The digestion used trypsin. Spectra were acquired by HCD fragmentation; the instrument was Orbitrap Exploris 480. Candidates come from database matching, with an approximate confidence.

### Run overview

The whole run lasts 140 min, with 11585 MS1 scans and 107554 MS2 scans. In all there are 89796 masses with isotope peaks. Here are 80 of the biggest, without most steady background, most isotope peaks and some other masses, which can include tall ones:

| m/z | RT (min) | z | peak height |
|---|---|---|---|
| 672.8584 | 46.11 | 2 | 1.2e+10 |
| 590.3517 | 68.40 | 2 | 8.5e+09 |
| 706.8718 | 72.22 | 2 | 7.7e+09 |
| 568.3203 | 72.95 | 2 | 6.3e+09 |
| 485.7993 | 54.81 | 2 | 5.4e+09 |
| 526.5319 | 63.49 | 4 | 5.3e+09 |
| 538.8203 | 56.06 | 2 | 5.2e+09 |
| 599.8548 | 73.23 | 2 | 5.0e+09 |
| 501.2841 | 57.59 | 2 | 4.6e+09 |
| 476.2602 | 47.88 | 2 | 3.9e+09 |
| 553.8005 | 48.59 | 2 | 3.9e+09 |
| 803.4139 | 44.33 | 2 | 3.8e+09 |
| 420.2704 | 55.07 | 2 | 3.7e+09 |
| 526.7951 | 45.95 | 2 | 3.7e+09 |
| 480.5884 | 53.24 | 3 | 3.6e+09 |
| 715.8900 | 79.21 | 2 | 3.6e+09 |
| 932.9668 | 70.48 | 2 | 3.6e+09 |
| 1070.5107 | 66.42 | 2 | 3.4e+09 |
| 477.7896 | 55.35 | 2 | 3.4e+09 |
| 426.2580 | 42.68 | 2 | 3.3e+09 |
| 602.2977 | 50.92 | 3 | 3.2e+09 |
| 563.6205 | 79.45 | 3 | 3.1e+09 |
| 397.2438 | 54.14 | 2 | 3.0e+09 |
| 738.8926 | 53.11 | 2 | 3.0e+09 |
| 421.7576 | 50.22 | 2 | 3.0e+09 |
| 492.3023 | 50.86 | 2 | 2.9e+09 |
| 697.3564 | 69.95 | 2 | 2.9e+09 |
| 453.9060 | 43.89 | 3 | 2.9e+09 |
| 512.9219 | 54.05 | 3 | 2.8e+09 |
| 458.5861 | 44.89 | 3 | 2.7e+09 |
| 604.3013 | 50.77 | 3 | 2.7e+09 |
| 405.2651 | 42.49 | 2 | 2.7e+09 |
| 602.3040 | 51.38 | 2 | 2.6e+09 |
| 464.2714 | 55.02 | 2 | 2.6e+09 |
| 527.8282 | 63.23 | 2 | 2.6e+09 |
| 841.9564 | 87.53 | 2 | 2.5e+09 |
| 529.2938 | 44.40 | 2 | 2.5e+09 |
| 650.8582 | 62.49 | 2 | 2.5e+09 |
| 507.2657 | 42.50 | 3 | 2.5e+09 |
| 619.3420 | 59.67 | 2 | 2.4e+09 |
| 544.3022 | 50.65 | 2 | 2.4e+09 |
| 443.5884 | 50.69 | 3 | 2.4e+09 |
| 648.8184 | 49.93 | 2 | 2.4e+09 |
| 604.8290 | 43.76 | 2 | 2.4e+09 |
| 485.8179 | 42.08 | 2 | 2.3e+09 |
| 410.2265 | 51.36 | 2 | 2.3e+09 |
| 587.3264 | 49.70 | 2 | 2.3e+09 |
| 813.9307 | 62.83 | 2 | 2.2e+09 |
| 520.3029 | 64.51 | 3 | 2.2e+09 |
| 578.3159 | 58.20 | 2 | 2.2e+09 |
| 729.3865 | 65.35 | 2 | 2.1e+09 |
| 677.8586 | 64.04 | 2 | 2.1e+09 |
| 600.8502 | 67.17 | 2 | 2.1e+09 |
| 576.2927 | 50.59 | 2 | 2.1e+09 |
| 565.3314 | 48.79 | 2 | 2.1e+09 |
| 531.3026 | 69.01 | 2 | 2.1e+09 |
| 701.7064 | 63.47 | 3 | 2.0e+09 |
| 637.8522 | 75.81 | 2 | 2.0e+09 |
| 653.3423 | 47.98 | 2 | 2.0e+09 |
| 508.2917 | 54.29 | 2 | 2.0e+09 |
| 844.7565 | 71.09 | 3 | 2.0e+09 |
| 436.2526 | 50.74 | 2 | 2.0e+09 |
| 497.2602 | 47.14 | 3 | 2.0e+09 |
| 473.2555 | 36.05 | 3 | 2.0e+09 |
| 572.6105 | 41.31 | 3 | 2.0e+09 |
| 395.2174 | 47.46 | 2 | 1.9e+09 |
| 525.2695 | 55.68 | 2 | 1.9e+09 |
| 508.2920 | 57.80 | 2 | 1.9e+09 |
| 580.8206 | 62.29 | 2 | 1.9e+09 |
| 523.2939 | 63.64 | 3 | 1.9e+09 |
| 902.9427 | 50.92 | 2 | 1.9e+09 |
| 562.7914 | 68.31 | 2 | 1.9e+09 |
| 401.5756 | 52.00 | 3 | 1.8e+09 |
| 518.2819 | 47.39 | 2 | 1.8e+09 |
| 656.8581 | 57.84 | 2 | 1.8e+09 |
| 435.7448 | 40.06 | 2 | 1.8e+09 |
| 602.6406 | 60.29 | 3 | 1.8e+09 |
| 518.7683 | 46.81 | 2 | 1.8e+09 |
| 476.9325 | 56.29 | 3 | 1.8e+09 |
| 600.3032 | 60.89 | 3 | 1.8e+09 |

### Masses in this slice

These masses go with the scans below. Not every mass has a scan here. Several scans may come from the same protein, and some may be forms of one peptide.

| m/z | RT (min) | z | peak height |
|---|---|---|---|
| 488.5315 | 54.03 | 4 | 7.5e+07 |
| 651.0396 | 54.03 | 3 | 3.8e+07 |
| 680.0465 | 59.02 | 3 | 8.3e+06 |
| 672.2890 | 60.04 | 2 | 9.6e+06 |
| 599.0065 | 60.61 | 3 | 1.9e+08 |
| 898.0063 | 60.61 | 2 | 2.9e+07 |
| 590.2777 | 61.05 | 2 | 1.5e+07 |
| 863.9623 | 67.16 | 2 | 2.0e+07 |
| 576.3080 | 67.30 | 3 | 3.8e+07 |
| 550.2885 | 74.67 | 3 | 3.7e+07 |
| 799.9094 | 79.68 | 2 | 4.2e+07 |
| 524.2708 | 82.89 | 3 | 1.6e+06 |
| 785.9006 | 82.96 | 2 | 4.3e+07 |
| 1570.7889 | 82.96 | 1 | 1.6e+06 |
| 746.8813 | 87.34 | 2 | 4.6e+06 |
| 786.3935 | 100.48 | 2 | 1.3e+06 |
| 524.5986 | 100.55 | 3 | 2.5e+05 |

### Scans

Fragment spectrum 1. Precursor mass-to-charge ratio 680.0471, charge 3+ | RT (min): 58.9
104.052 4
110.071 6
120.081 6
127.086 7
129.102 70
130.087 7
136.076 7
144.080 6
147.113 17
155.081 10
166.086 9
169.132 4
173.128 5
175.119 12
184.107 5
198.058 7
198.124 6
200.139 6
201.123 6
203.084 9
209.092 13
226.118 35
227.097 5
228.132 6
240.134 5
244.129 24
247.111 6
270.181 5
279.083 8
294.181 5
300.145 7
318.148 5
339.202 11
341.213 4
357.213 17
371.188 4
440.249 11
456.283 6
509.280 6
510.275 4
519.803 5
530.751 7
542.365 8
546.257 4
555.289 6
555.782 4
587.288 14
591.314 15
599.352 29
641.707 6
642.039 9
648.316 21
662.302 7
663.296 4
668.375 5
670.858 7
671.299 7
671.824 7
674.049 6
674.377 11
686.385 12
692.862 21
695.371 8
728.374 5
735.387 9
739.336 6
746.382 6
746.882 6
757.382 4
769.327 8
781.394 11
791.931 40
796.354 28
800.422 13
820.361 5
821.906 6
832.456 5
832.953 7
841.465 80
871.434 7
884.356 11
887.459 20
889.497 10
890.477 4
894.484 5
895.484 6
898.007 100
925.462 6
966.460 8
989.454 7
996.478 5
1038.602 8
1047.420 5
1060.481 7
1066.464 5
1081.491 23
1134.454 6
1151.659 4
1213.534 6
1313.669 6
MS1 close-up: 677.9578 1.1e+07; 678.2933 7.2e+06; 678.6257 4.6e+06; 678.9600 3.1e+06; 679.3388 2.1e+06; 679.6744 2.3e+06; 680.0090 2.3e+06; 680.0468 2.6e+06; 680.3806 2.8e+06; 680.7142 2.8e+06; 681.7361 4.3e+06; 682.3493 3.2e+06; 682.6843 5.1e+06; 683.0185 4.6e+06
Annotation:
173.128,int(IS-CO)
175.119,y1
201.123,int(IS)
226.118,b2-H2O
244.129,b2
339.202,b3-H2O
357.213,b3
456.283,b4
519.803,b9 2+
599.352,y5
641.707,y17 3+
642.039,y17 3+ isotope
668.375,y6-H2O
674.049,precursor-H2O 3+
674.377,precursor-NH3 3+
686.385,y6
735.387,y13 2+
791.931,y14 2+
800.422,y7
832.456,y15-H2O 2+
832.953,y15-NH3 2+
841.465,y15 2+
887.459,y8
889.497,y16-NH3 2+
898.007,y16 2+
1038.602,b9
1313.669,y12
Best candidate: DKLVLRPSEISNSPEVVR, secure
Another precursor seems to contribute: VM[Oxidation]AVEPTDSPVLSGGAPGAHK (3+), giving y1 147.113, b2 247.111, b3 318.148, y5 509.280, b5 546.257, y9 781.394, y10 894.484

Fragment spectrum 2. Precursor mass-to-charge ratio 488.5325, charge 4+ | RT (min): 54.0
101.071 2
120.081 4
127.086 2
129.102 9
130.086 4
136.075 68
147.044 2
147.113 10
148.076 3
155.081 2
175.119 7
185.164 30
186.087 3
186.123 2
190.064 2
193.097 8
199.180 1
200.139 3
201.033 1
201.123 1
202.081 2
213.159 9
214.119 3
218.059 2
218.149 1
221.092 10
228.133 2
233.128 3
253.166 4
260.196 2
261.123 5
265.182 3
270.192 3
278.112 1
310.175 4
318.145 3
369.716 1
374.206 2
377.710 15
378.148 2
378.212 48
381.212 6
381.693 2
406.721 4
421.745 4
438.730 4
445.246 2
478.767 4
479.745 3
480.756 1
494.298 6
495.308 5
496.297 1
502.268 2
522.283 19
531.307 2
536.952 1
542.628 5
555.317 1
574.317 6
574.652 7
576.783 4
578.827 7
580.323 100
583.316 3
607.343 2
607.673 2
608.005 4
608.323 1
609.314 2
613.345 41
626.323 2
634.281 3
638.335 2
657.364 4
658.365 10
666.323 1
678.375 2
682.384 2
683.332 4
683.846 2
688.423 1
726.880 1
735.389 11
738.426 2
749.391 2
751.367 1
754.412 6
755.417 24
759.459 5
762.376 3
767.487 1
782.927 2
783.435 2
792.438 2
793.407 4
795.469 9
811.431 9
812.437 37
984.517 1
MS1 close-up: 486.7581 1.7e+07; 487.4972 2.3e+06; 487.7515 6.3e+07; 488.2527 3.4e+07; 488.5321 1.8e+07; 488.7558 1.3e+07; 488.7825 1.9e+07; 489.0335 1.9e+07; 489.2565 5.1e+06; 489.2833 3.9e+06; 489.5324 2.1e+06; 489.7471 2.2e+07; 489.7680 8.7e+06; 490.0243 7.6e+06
Annotation:
175.119,y1
185.164,a2
213.159,b2
265.182,y4 2+
369.716,y6-NH3 2+
421.745,y7 2+
478.767,y8 2+
522.283,y9 2+
542.628,y14 3+
555.317,b10 2+
578.827,y10 2+
580.323,y15 3+
613.345,y16 3+
726.880,y13-NH3 2+
735.389,y13 2+
738.426,y6-NH3
795.469,b7
Best candidate: LVLRPSEISNSPEVVRR, secure
Another precursor seems to contribute: YGPYIAYK (2+), giving y1 147.113, b2 221.092, y2 310.175, b3 318.145, y3 381.212, y4 494.298, y5 657.364, y6 754.412, y7 811.431

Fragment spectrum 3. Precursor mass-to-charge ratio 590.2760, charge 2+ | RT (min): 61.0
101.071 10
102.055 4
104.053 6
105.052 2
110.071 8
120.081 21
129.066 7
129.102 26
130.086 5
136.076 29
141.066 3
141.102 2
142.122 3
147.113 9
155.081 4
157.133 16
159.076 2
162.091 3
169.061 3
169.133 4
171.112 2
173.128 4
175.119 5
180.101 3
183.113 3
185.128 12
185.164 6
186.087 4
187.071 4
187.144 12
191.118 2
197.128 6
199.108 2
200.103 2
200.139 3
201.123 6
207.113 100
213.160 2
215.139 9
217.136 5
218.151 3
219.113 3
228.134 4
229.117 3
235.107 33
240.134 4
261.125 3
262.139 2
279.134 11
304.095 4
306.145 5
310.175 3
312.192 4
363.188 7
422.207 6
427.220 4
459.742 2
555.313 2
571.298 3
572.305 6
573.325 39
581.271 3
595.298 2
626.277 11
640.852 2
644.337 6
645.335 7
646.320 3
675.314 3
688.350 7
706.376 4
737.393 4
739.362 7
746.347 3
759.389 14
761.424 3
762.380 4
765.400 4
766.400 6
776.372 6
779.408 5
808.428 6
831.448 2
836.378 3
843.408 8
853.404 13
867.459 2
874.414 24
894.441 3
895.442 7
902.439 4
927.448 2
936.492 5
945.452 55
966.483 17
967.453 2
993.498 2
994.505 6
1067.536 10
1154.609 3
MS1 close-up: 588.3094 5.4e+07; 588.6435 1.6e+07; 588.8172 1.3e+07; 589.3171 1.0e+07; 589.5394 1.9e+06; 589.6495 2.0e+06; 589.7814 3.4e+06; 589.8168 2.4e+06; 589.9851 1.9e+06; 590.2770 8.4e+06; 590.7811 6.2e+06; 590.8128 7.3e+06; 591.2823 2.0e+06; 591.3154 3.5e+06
Annotation:
120.081,F immonium
129.102,y1-H2O
130.086,y1-NH3
147.113,y1
159.076,int(AD-CO)
187.071,int(AD)
191.118,int(FA-CO)
207.113,a2
219.113,int(FA)
235.107,b2
262.139,y2
306.145,b3
312.192,int(PLT)
363.188,y3
427.220,int(DPLT)
555.313,y5-H2O
573.325,y5
581.271,precursor-H2O 2+
688.350,y6
759.389,y7
874.414,y8
927.448,y9-H2O
945.452,y9
Best candidate: SFADADPLTDK, probable
Another precursor seems to contribute: ITLNISNDYK (2+), giving b2 215.139, y2 310.175, y5 626.277, y6 739.362, y7 853.404, y8 966.483, y9 1067.536

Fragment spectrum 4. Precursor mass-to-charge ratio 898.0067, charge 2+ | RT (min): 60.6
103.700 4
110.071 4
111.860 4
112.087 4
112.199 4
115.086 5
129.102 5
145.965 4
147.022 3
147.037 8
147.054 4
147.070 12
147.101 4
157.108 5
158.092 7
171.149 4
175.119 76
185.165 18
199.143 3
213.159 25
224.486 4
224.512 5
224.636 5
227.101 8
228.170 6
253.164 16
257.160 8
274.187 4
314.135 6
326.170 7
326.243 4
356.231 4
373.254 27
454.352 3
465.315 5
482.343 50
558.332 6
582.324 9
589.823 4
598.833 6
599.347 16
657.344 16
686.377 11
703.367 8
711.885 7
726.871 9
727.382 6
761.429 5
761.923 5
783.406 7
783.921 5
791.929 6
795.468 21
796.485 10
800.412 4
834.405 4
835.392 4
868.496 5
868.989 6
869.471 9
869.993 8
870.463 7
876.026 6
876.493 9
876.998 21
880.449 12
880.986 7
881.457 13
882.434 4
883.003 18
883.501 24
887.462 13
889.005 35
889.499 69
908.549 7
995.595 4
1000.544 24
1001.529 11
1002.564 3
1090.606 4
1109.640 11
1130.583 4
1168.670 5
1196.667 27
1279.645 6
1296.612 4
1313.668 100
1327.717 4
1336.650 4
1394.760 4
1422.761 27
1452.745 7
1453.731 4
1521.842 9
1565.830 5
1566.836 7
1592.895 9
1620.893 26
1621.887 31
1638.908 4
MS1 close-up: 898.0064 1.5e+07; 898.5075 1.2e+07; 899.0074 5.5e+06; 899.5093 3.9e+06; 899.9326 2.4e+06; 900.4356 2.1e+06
Compared with scan 2, this peptide measures about 156.10 Da lighter. The peaks in common include scan 2's b2, b7 and y1. Shifted by that mass, divided by the ion's charge: scan 2's y13 2+ to 657.344 (y12 2+ here).
Annotation:
112.087,R-NH3 immonium
157.108,y1-H2O
158.092,y1-NH3
171.149,int(VV-CO)
175.119,y1
185.165,a2
199.143,int(VV)
213.159,b2
227.101,int(PE)
257.160,y2-NH3
274.187,y2
314.135,int(PSE)
326.170,int(PEV)
326.243,b3
356.231,y3-NH3
373.254,y3
454.352,a4
465.315,b4-NH3
482.343,b4
582.324,y5-NH3
589.823,b11-H2O 2+
598.833,b11 2+
599.347,y5
657.344,y12 2+
686.377,y6
703.367,b13-NH3 2+
711.885,b13 2+
726.871,y13-NH3 2+
761.429,b14 2+
783.406,y7-NH3
791.929,y14 2+
795.468,b7
800.412,y7
887.462,y8
889.005,precursor-H2O 2+
889.499,precursor-NH3 2+
908.549,b8
995.595,b9
1000.544,y9
1109.640,b10
1168.670,a11
1196.667,b11
1313.668,y12
1394.760,a13
1422.761,b13
1452.745,y13-NH3
1521.842,b14
1565.830,y14-NH3
1566.836,y14-NH3 isotope
1592.895,a15
1620.893,b15
1621.887,b15 isotope
Best candidate: LVLRPSEISNSPEVVR, secure

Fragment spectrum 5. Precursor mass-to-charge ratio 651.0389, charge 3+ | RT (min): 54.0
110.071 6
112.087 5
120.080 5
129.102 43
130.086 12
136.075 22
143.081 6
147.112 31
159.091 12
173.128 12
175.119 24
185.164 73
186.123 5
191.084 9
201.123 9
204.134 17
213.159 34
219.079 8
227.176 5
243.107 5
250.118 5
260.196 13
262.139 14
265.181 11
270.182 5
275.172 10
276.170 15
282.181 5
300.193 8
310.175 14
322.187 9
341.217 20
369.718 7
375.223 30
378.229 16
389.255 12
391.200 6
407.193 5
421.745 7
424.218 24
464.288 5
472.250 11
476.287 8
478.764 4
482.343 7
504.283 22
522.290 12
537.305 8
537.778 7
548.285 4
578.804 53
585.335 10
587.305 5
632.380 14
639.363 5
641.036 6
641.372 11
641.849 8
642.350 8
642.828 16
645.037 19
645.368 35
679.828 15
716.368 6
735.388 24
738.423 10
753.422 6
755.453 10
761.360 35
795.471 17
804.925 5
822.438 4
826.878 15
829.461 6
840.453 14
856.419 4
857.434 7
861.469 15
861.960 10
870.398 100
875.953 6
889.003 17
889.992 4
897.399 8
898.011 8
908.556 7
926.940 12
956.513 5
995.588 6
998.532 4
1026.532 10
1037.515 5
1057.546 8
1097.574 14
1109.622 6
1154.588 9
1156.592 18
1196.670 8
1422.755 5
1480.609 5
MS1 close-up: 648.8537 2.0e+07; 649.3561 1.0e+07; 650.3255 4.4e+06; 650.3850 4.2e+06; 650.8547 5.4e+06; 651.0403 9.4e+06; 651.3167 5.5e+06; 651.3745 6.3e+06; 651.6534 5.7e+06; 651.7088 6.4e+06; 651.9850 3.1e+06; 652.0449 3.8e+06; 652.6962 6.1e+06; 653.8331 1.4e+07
The same neutral mass as scan 2, at another charge and at about the same time. Recurring here: that scan's b2, b7, y1, y4 2+, y7 2+, y8 2+ and y13 2+.
Annotation:
112.087,R-NH3 immonium
175.119,y1
185.164,a2
213.159,b2
265.181,y4 2+
369.718,y6-NH3 2+
378.229,y6 2+
421.745,y7 2+
478.764,y8 2+
482.343,b4
641.372,y5-NH3
645.037,precursor-H2O 3+
645.368,precursor-NH3 3+
735.388,y13 2+
738.423,y6-NH3
755.453,y6
795.471,b7
804.925,y14-NH3 2+
861.469,y15-NH3 2+
889.003,b16 2+
908.556,b8
995.588,b9
1026.532,y9-NH3
1109.622,b10
1196.670,b11
1422.755,b13
Best candidate: LVLRPSEISNSPEVVRR, secure

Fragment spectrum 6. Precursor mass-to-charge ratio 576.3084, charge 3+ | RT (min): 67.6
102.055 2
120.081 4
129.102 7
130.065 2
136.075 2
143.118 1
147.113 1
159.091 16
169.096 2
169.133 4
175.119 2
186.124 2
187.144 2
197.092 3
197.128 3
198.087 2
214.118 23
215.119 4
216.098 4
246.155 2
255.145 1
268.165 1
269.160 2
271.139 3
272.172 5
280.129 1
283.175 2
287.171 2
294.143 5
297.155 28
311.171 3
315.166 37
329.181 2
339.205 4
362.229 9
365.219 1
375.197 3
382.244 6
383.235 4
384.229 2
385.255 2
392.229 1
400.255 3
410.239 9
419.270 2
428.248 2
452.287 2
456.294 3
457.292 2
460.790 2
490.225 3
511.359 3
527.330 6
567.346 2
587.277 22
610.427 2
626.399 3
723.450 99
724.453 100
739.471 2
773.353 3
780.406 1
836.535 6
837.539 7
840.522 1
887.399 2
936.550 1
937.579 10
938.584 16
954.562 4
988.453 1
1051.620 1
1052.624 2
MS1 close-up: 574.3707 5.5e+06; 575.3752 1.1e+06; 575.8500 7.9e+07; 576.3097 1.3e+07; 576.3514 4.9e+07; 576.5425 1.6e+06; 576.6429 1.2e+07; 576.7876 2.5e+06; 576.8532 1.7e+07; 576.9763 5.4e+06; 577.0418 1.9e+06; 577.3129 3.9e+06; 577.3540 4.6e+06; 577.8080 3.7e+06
Annotation:
102.055,E immonium
159.091,W immonium
169.133,b3-H2O 2+
175.119,y1
246.155,y2
294.143,y5 2+
375.197,y3
490.225,y4
511.359,b5
587.277,y5
610.427,b6
739.471,b7
773.353,y6
840.522,b8
887.399,y7
936.550,b9-H2O
954.562,b9
988.453,y8
Best candidate: KIIGVVETNWPDEAR, uncertain; or KIVGIVETNWPDEAR, uncertain
The evidence is split between these peptides.
Another precursor seems to contribute: VNTLPVAAIPR (2+), giving b2 214.118, y2 272.172, b3 315.166, y3 385.255, b4 428.248, y4 456.294, y5 527.330, y6 626.399, y7 723.450, y8 836.535, y9 937.579, y10 1051.620

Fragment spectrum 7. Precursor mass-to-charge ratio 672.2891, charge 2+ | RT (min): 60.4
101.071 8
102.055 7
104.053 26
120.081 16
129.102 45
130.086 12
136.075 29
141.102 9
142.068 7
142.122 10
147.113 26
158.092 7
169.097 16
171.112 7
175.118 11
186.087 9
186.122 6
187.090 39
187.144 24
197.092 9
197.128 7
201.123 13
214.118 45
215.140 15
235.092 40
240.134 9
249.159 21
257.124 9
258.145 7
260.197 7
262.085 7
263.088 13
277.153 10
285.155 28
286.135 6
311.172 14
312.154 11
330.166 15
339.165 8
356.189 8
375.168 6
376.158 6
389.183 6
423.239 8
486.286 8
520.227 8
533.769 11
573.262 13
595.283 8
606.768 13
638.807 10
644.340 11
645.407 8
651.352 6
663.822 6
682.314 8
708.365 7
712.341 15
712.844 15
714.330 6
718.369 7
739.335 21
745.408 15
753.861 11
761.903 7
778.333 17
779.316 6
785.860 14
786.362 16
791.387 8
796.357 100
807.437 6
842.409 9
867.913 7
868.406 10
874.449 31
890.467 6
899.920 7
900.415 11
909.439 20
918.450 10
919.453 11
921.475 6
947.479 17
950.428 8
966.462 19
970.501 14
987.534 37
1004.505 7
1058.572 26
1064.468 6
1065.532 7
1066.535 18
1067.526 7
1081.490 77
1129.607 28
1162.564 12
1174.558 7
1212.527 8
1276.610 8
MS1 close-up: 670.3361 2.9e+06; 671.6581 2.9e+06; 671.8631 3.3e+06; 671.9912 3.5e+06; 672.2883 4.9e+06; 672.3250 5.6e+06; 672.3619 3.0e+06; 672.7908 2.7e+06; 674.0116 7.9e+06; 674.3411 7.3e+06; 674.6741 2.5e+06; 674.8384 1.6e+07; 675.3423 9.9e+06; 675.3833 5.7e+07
Annotation:
104.053,M immonium
120.081,F immonium
158.092,y1-NH3
175.118,y1
235.092,a2
263.088,b2
285.155,int(GIGG)
423.239,y3
595.283,y5
606.768,y12 2+
682.314,y6
739.335,y7
796.357,y8
909.439,y9
966.462,y10
1064.468,y11-NH3
1081.490,y11
1212.527,y12
Best candidate: MMN[Deamidated]GIGGSGDFTR, secure

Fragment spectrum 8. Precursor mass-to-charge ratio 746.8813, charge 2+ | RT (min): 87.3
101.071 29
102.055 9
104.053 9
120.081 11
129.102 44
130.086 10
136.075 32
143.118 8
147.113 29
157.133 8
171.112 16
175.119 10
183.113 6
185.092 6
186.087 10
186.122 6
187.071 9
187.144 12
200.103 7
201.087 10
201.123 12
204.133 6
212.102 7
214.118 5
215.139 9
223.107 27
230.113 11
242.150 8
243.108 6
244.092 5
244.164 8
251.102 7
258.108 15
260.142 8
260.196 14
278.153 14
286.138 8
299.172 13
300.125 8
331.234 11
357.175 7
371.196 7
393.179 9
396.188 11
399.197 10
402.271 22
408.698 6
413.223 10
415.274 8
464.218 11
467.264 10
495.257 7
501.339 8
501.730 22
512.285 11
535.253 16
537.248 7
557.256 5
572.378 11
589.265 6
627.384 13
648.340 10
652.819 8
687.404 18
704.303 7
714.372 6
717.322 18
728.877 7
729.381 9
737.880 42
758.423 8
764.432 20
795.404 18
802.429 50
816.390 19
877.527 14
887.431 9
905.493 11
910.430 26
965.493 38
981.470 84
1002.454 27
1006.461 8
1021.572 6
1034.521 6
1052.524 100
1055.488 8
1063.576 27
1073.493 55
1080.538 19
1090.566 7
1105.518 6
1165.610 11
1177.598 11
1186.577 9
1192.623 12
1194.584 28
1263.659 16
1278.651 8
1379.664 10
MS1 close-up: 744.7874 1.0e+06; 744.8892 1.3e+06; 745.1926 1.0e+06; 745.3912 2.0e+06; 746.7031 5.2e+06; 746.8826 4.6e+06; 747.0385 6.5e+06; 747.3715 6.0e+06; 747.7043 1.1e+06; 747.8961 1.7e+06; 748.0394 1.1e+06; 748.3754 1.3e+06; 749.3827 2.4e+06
Annotation:
101.071,Q immonium
104.053,M immonium
120.081,F immonium
129.102,y1-H2O
130.086,y1-NH3
143.118,a2
147.113,y1
171.112,b2
258.108,int(AAD)
278.153,y2
286.138,int(VAD)
299.172,b3
393.179,y3
396.188,b4-NH3
399.197,int(GQNV)
464.218,y4
495.257,b5-NH3
512.285,b5
535.253,y5
648.340,y6
652.819,y12-H2O 2+
737.880,precursor-H2O 2+
795.404,y7
910.430,y8
981.470,y9
1080.538,y10
1194.584,y11
1379.664,y13
Best candidate: IGQNVADFLAADMK, probable
Another precursor seems to contribute: MKAEEQVADAISYDDAVAALK (3+), giving b2 260.142, y2 260.196, y3 331.234, y4 402.271, y5 501.339, y6 572.378, b5 589.265, y7 687.404, b6 717.322, y8 802.429, b7 816.390, b8 887.431, y9 965.493, b9 1002.454, y10 1052.524, b10 1073.493, y11 1165.610, b11 1186.577

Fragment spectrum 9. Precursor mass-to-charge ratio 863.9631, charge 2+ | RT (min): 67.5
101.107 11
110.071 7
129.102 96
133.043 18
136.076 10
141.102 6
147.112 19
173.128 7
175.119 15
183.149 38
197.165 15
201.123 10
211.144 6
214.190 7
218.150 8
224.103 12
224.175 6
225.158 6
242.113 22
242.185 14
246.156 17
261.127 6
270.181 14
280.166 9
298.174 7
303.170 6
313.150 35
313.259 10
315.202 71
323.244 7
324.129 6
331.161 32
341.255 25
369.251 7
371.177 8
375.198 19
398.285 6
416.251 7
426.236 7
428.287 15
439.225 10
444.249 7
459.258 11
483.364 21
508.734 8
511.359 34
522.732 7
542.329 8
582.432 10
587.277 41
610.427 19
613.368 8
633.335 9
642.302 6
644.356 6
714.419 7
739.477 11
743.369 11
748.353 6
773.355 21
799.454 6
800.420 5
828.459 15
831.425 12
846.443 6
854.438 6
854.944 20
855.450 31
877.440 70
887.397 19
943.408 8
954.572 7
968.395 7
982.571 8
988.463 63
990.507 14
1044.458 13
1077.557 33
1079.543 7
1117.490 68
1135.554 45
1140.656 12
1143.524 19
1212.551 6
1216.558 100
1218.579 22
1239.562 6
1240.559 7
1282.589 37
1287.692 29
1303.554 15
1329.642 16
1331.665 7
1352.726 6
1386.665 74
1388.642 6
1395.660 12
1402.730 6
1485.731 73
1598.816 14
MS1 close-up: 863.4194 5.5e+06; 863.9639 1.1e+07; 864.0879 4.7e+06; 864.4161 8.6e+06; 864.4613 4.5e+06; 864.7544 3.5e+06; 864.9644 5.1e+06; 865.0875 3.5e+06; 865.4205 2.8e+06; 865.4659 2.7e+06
Annotation:
101.107,a1
175.119,y1
214.190,a2
224.175,b2-H2O
225.158,b2-NH3
242.185,b2
246.156,y2
270.181,int(IVG)
313.259,a3
323.244,b3-H2O
341.255,b3
369.251,int(VGIV)
375.198,y3
483.364,a5
511.359,b5
582.432,a6
587.277,y5
610.427,b6
739.477,b7
743.369,y13 2+
773.355,y6
855.450,precursor-NH3 2+
887.397,y7
1117.490,y9
1216.558,y10
1329.642,y11
1352.726,b12
1386.665,y12
1485.731,y13
1598.816,y14
Best candidate: KIVGIVETNWPDEAR, secure
Another precursor seems to contribute: GTTAIM[Oxidation]FC[Carbamidomethyl]NTANLPAK (2+), giving y1 147.112, y2 218.150, y3 315.202, b4 331.161, y4 428.287, y5 542.329, y6 613.368, y8 828.459, y10 1135.554, y11 1282.589

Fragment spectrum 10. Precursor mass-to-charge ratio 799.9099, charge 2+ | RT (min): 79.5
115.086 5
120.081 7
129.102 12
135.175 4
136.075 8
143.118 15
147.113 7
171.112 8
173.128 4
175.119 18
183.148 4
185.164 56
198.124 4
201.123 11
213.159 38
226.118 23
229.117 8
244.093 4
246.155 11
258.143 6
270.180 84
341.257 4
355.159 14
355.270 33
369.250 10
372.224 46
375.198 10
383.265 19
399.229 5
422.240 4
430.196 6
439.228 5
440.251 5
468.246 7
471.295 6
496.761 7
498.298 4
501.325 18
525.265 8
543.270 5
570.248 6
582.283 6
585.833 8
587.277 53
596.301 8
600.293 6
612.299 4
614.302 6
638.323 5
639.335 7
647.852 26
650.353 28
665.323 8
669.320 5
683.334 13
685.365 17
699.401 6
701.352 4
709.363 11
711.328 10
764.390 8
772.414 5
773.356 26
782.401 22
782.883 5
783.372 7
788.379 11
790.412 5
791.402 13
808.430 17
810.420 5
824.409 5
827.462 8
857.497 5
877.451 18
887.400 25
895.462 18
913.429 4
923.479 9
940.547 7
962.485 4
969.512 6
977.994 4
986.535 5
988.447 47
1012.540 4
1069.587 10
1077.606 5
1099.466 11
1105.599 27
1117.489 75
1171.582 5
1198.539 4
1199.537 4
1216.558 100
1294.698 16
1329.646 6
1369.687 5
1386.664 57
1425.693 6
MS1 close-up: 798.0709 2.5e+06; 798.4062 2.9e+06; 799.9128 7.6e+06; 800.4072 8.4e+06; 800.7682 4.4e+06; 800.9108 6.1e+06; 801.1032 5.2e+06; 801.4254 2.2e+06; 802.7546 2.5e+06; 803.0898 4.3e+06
Compared with scan 9, the neutral mass is about 128.11 Da lighter. Shared peaks include that scan's y3, y5, y6, y7, y9, y10, y11 and y12.
Annotation:
143.118,int(GI-CO)
171.112,int(GI)
175.119,y1
185.164,a2
201.123,int(VE-CO)
213.159,b2
229.117,int(VE)
246.155,y2
270.180,b3
355.270,a4
369.250,int(VGIV)
375.198,y3
383.265,b4
570.248,y5-NH3
587.277,y5
665.323,y11 2+
773.356,y6
791.402,precursor-NH3 2+
887.400,y7
988.447,y8
1012.540,b9
1117.489,y9
1198.539,y10-H2O
1199.537,y10-NH3
1216.558,y10
1329.646,y11
1386.664,y12
Best candidate: IVGIVETNWPDEAR, secure
Another precursor seems to contribute: VSTVHNAVSPLPQEIQDIVPQK (3+), giving y1 147.113, y3 372.224, y4 471.295, b6 638.323, y6 699.401, b7 709.363, b8 808.430, y7 827.462, b9 895.462, y8 940.547, y9 1069.587, b11 1105.599, y11 1294.698

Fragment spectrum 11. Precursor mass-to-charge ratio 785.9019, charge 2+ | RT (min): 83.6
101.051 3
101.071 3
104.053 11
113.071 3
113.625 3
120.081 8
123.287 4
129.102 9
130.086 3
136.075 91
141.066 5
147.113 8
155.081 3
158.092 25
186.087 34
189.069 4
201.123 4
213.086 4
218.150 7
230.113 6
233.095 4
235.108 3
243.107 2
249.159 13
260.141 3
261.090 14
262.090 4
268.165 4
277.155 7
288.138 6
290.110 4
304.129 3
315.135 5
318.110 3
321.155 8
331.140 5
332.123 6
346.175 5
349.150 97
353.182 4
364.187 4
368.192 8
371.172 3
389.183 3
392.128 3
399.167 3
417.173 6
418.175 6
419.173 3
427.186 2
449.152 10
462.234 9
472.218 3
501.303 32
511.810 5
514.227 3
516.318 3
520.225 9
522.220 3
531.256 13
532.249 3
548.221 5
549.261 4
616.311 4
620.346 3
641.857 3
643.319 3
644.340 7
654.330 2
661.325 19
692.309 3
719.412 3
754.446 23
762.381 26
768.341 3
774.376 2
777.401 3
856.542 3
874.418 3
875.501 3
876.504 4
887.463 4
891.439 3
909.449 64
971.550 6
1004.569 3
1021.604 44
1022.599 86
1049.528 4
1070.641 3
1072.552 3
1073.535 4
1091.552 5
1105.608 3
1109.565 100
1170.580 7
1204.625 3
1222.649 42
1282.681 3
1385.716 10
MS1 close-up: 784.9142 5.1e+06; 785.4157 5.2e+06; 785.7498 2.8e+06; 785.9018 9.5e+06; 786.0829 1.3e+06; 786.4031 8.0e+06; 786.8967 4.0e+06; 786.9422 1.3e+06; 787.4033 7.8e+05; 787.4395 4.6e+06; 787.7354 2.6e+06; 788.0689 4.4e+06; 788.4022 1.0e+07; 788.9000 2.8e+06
Annotation:
120.081,F immonium
129.102,y1-H2O
130.086,y1-NH3
136.075,Y immonium
147.113,y1
158.092,a2
186.087,b2
201.123,y2-NH3
218.150,y2
235.108,int(AY)
249.159,int(YI-CO)
277.155,int(YI)
321.155,a3
331.140,b3-H2O
332.123,b3-NH3
346.175,int(YIS-H2O)
349.150,b3
364.187,int(YIS)
462.234,b4
501.303,y5
531.256,b5-H2O
549.261,b5
643.319,y6-H2O
644.340,b6-H2O
762.381,y7
891.439,y8-H2O
909.449,y8
1091.552,y10-H2O
1109.565,y10
1222.649,y11
1385.716,y12
Best candidate: NAYISIFTC[Carbamidomethyl]PSVAK, secure

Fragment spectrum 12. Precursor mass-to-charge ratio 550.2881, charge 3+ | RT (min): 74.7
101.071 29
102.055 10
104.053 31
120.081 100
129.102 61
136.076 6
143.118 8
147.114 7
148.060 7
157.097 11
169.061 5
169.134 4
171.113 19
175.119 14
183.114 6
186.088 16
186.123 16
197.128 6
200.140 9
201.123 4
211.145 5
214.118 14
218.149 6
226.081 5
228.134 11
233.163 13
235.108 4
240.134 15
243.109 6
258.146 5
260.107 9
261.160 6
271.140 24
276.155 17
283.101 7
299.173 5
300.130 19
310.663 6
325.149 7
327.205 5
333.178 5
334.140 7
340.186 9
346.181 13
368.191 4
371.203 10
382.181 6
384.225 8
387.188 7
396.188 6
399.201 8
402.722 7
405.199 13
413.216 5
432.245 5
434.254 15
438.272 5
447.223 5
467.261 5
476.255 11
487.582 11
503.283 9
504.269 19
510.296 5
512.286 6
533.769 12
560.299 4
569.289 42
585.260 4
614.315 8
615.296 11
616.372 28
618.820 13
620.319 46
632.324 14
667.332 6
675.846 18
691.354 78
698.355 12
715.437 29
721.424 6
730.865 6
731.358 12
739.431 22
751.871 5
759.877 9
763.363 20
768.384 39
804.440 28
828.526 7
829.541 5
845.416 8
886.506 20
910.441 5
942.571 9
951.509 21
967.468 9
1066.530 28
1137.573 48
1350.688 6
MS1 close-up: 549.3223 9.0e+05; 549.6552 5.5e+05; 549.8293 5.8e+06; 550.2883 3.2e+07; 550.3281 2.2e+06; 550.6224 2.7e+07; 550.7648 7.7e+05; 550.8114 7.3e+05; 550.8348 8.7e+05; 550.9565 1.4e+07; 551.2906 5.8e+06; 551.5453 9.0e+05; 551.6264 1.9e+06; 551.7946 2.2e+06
Compared with scan 8, the neutral mass is about 156.09 Da heavier. Shared peaks include that scan's b2, b3 and b5. Moved by the same mass: that scan's y2 to 434.254 (y3 here), y4 to 620.319 (y5 here), y5 to 691.354 (y6 here), y6 to 804.440 (y7 here), y7 to 951.509 (y8 here).
Annotation:
101.071,Q immonium
104.053,M immonium
120.081,F immonium
143.118,a2
171.113,b2
175.119,y1
186.088,int(GQ)
186.123,int(NV-CO)
214.118,int(NV)
233.163,int(FL-CO)
243.109,int(QN)
261.160,int(FL)
299.173,b3
300.130,int(GQN)
310.663,y5 2+
334.140,int(ADF)
346.181,y6 2+
396.188,b4-NH3
399.201,int(GQNV)
402.722,y7 2+
413.216,b4
434.254,y3
447.223,int(ADFL)
476.255,y8 2+
512.286,b5
533.769,y9 2+
569.289,y10 2+
618.820,y11 2+
620.319,y5
667.332,y12-NH3 2+
675.846,y12 2+
691.354,y6
698.355,b7
730.865,y13-H2O 2+
731.358,y13-NH3 2+
759.877,y14-NH3 2+
768.384,y14 2+
804.440,y7
845.416,b8
951.509,y8
1066.530,y9
1137.573,y10
1350.688,y12
Best candidate: IGQNVADFLAADMKR, secure
Another precursor seems to contribute: GVNLVLAVDAK (2+), giving y1 147.114, b2 157.097, y2 218.149, b3 271.140, y3 333.178, b4 384.225, y4 432.245, y5 503.283, y7 715.437

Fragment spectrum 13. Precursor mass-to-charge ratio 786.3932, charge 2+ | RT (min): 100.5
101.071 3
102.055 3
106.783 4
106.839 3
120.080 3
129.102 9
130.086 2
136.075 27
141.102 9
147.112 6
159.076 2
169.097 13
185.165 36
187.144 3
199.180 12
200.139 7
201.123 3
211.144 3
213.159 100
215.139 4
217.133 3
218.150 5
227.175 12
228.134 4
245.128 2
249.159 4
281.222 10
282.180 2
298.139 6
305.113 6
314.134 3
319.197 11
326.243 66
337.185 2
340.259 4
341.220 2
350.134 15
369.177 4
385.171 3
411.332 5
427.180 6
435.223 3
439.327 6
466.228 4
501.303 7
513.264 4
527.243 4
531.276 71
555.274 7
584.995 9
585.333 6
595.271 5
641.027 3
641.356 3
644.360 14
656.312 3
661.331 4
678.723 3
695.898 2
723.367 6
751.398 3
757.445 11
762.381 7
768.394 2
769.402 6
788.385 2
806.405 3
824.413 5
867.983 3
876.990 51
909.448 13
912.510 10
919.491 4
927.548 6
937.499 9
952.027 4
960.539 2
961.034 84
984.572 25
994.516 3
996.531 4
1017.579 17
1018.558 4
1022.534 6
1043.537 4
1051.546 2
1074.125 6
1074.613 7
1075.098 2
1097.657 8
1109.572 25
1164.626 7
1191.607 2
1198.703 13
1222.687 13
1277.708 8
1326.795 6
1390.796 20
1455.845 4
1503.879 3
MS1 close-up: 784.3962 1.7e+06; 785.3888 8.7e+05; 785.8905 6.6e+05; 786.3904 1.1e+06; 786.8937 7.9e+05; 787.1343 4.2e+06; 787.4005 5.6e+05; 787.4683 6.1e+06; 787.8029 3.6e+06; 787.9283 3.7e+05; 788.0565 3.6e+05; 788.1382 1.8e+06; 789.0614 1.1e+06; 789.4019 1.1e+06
Compared with scan 11, this peptide measures about 0.98 Da heavier. The peaks in common include that scan's y1, y2, y5, y7, y8 and y10. Moved by the same mass: scan 11's b3 to 350.134.
Annotation:
120.080,F immonium
129.102,y1-H2O
130.086,y1-NH3
136.075,Y immonium
147.112,y1
159.076,a2
200.139,y2-H2O
201.123,y2-NH3
218.150,y2
350.134,b3
501.303,y5
661.331,y6
762.381,y7
909.448,y8
1022.534,y9
1109.572,y10
Best candidate: N[Deamidated]AYISIFTC[Carbamidomethyl]PSVAK, probable

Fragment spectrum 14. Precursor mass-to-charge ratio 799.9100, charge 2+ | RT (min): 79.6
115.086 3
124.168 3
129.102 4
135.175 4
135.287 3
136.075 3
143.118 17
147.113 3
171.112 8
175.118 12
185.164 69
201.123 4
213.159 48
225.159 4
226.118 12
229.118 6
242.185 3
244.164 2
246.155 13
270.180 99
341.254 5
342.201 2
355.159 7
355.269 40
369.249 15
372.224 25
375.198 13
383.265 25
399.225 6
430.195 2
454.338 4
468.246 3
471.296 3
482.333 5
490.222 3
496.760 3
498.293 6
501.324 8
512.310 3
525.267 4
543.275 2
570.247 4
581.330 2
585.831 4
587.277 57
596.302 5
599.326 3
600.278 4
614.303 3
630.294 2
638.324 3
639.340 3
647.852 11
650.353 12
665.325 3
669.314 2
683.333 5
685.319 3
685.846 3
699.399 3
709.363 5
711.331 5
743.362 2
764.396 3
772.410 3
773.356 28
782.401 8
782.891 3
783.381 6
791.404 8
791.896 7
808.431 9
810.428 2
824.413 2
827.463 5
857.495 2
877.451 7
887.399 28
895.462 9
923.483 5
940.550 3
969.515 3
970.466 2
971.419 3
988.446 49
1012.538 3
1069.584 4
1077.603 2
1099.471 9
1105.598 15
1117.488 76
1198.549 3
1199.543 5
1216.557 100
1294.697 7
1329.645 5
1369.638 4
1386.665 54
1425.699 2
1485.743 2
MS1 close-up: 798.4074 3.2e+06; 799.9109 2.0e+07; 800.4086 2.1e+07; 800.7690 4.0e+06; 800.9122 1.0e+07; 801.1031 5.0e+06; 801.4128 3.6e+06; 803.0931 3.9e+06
Same precursor as scan 10 and at about the same time. The peaks in common include scan 10's y6, y7, y8, y9, y10, y11, y11 2+ and y12.
Annotation:
143.118,int(GI-CO)
171.112,int(GI)
175.118,y1
185.164,a2
201.123,int(VE-CO)
213.159,b2
229.118,int(VE)
242.185,a3
246.155,y2
270.180,b3
342.201,int(IVE)
355.269,a4
369.249,int(VGIV)
375.198,y3
383.265,b4
399.225,int(GIVE)
454.338,a5
482.333,b5
490.222,y4
570.247,y5-NH3
587.277,y5
665.325,y11 2+
685.319,y12-NH3 2+
743.362,y13 2+
773.356,y6
791.404,precursor-NH3 2+
887.399,y7
971.419,y8-NH3
988.446,y8
1012.538,b9
1099.471,y9-H2O
1117.488,y9
1198.549,y10-H2O
1216.557,y10
1329.645,y11
1369.638,y12-NH3
1386.665,y12
1485.743,y13
Best candidate: IVGIVETNWPDEAR, secure
Another precursor seems to contribute: VSTVHNAVSPLPQEIQDIVPQK (3+), giving y1 147.113, y3 372.224, b6 638.324, y6 699.399, b7 709.363, b8 808.431, y7 827.463, b9 895.462, y8 940.550, y9 1069.584, b11 1105.598, y11 1294.697

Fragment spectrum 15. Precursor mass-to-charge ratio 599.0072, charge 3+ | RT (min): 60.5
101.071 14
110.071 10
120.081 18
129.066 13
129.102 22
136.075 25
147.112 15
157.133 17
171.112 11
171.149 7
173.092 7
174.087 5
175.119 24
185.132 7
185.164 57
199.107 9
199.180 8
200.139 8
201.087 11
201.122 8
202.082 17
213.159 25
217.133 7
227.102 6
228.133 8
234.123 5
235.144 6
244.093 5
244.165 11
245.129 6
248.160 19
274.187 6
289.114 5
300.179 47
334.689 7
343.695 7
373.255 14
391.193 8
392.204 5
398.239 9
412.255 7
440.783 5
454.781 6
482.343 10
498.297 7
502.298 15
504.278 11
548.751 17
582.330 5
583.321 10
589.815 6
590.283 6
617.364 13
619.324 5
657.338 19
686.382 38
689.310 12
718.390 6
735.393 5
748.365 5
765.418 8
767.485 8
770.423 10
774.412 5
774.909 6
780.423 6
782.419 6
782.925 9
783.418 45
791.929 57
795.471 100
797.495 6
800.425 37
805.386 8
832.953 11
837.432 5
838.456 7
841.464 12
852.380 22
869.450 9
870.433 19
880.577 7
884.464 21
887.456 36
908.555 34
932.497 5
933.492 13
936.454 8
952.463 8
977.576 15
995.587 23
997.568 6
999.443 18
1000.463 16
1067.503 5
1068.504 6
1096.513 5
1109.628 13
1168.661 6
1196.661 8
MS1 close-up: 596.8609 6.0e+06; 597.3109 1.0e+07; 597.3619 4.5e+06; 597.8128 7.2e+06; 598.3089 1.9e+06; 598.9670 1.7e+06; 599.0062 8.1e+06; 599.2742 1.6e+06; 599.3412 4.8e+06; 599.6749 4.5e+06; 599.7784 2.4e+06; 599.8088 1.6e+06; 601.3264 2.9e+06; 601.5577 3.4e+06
The same neutral mass as scan 4, in a different charge state and at about the same time. Shared peaks include that scan's y1, y2, y3, y6, y7, y8, y12 2+ and y14 2+.
Annotation:
174.087,int(SN-CO)
175.119,y1
185.164,a2
199.107,int(PE-CO)
201.122,int(IS)
202.082,int(SN)
213.159,b2
227.102,int(PE)
274.187,y2
289.114,int(SNS)
300.179,y5 2+
334.689,y6-H2O 2+
343.695,y6 2+
373.255,y3
392.204,y7-NH3 2+
398.239,b7 2+
454.781,b8 2+
482.343,b4
498.297,b9 2+
502.298,y4
657.338,y12 2+
686.382,y6
735.393,y13 2+
782.419,y7-H2O
782.925,y14-H2O 2+
783.418,y14-NH3 2+
791.929,y14 2+
795.471,b7
800.425,y7
832.953,y15-NH3 2+
841.464,y15 2+
869.450,y8-H2O
870.433,y8-NH3
887.456,y8
908.555,b8
977.576,b9-H2O
995.587,b9
1109.628,b10
1168.661,a11
1196.661,b11
Best candidate: LVLRPSEISNSPEVVR, secure

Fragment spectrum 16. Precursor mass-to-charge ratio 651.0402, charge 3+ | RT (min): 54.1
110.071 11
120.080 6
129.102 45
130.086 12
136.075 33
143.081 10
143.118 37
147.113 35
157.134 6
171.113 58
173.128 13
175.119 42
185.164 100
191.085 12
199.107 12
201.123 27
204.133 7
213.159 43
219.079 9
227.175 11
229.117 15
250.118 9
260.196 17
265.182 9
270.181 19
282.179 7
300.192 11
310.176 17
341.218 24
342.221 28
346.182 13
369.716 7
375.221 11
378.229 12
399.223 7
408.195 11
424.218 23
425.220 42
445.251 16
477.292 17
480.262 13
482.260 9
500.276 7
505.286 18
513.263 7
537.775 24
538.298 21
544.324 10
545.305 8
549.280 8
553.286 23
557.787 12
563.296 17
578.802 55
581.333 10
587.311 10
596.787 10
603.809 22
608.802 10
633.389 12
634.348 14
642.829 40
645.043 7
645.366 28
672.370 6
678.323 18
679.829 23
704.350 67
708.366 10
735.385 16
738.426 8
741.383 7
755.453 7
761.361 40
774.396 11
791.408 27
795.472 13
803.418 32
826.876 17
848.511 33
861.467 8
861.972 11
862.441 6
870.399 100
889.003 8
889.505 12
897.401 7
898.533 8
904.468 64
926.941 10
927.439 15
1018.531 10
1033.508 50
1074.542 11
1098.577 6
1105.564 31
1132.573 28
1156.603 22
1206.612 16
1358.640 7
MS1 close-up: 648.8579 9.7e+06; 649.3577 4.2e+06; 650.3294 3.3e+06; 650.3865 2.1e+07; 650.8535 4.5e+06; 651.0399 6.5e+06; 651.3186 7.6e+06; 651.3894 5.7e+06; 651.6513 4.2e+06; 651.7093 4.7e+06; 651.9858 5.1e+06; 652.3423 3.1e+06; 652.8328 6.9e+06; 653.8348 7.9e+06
Same neutral mass as scan 2, at another charge and at about the same time. Shared peaks include that scan's b2, b7, y1, y4 2+ and y13 2+.
Annotation:
175.119,y1
185.164,a2
213.159,b2
265.182,y4 2+
369.716,y6-NH3 2+
378.229,y6 2+
645.043,precursor-H2O 3+
645.366,precursor-NH3 3+
735.385,y13 2+
738.426,y6-NH3
755.453,y6
795.472,b7
861.467,y15-NH3 2+
861.972,y15-NH3 2+ isotope
889.003,b16 2+
889.505,b16 2+ isotope
Best candidate: LVLRPSEISNSPEVVRR, probable

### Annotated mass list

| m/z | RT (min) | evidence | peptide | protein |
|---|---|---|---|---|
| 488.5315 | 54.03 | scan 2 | LVLRPSEISNSPEVVRR | Acetyl-CoA hydrolase/transferase family protein (A0A415AT99) |
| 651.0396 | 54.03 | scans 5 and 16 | LVLRPSEISNSPEVVRR | Acetyl-CoA hydrolase/transferase family protein (A0A415AT99) |
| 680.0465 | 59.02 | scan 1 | DKLVLRPSEISNSPEVVR | Acetyl-CoA hydrolase/transferase family protein (A0A415AT99) |
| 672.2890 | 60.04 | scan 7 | MMN[Deamidated]GIGGSGDFTR | Acetyl-CoA hydrolase/transferase family protein (A0A415AT99) |
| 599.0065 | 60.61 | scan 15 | LVLRPSEISNSPEVVR | Acetyl-CoA hydrolase/transferase family protein (A0A415AT99) |
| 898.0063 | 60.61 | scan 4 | LVLRPSEISNSPEVVR | Acetyl-CoA hydrolase/transferase family protein (A0A415AT99) |
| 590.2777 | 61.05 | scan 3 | SFADADPLTDK | Acetyl-CoA hydrolase/transferase family protein (A0A415AT99) |
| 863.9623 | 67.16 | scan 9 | KIVGIVETNWPDEAR | Acetyl-CoA hydrolase/transferase family protein (A0A415AT99) |
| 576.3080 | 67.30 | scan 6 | KIIGVVETNWPDEAR (only a guess) | - |
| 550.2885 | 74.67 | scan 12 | IGQNVADFLAADMKR | Acetyl-CoA hydrolase/transferase family protein (A0A415AT99) |
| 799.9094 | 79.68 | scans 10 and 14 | IVGIVETNWPDEAR | Acetyl-CoA hydrolase/transferase family protein (A0A415AT99) |
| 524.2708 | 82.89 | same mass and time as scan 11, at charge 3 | NAYISIFTC[Carbamidomethyl]PSVAK | Acetyl-CoA hydrolase/transferase family protein (A0A415AT99) |
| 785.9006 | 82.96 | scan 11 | NAYISIFTC[Carbamidomethyl]PSVAK | Acetyl-CoA hydrolase/transferase family protein (A0A415AT99) |
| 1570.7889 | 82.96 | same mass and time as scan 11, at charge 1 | NAYISIFTC[Carbamidomethyl]PSVAK | Acetyl-CoA hydrolase/transferase family protein (A0A415AT99) |
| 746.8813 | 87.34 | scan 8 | IGQNVADFLAADMK | Acetyl-CoA hydrolase/transferase family protein (A0A415AT99) |
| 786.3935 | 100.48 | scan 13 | N[Deamidated]AYISIFTC[Carbamidomethyl]PSVAK | Acetyl-CoA hydrolase/transferase family protein (A0A415AT99) |
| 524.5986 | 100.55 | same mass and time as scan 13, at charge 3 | N[Deamidated]AYISIFTC[Carbamidomethyl]PSVAK | Acetyl-CoA hydrolase/transferase family protein (A0A415AT99) |

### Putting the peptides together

- Scans 1, 2, 3, 4, 5, 7, 8, 9, 10, 11, 12, 13, 14, 15 and 16: 10 peptides of Acetyl-CoA hydrolase/transferase family protein (DWZ95_07395, A0A415AT99, Bacteroides intestinalis). These scans cover residues 205-245, 326-344 and 372-398 of its 498 residues.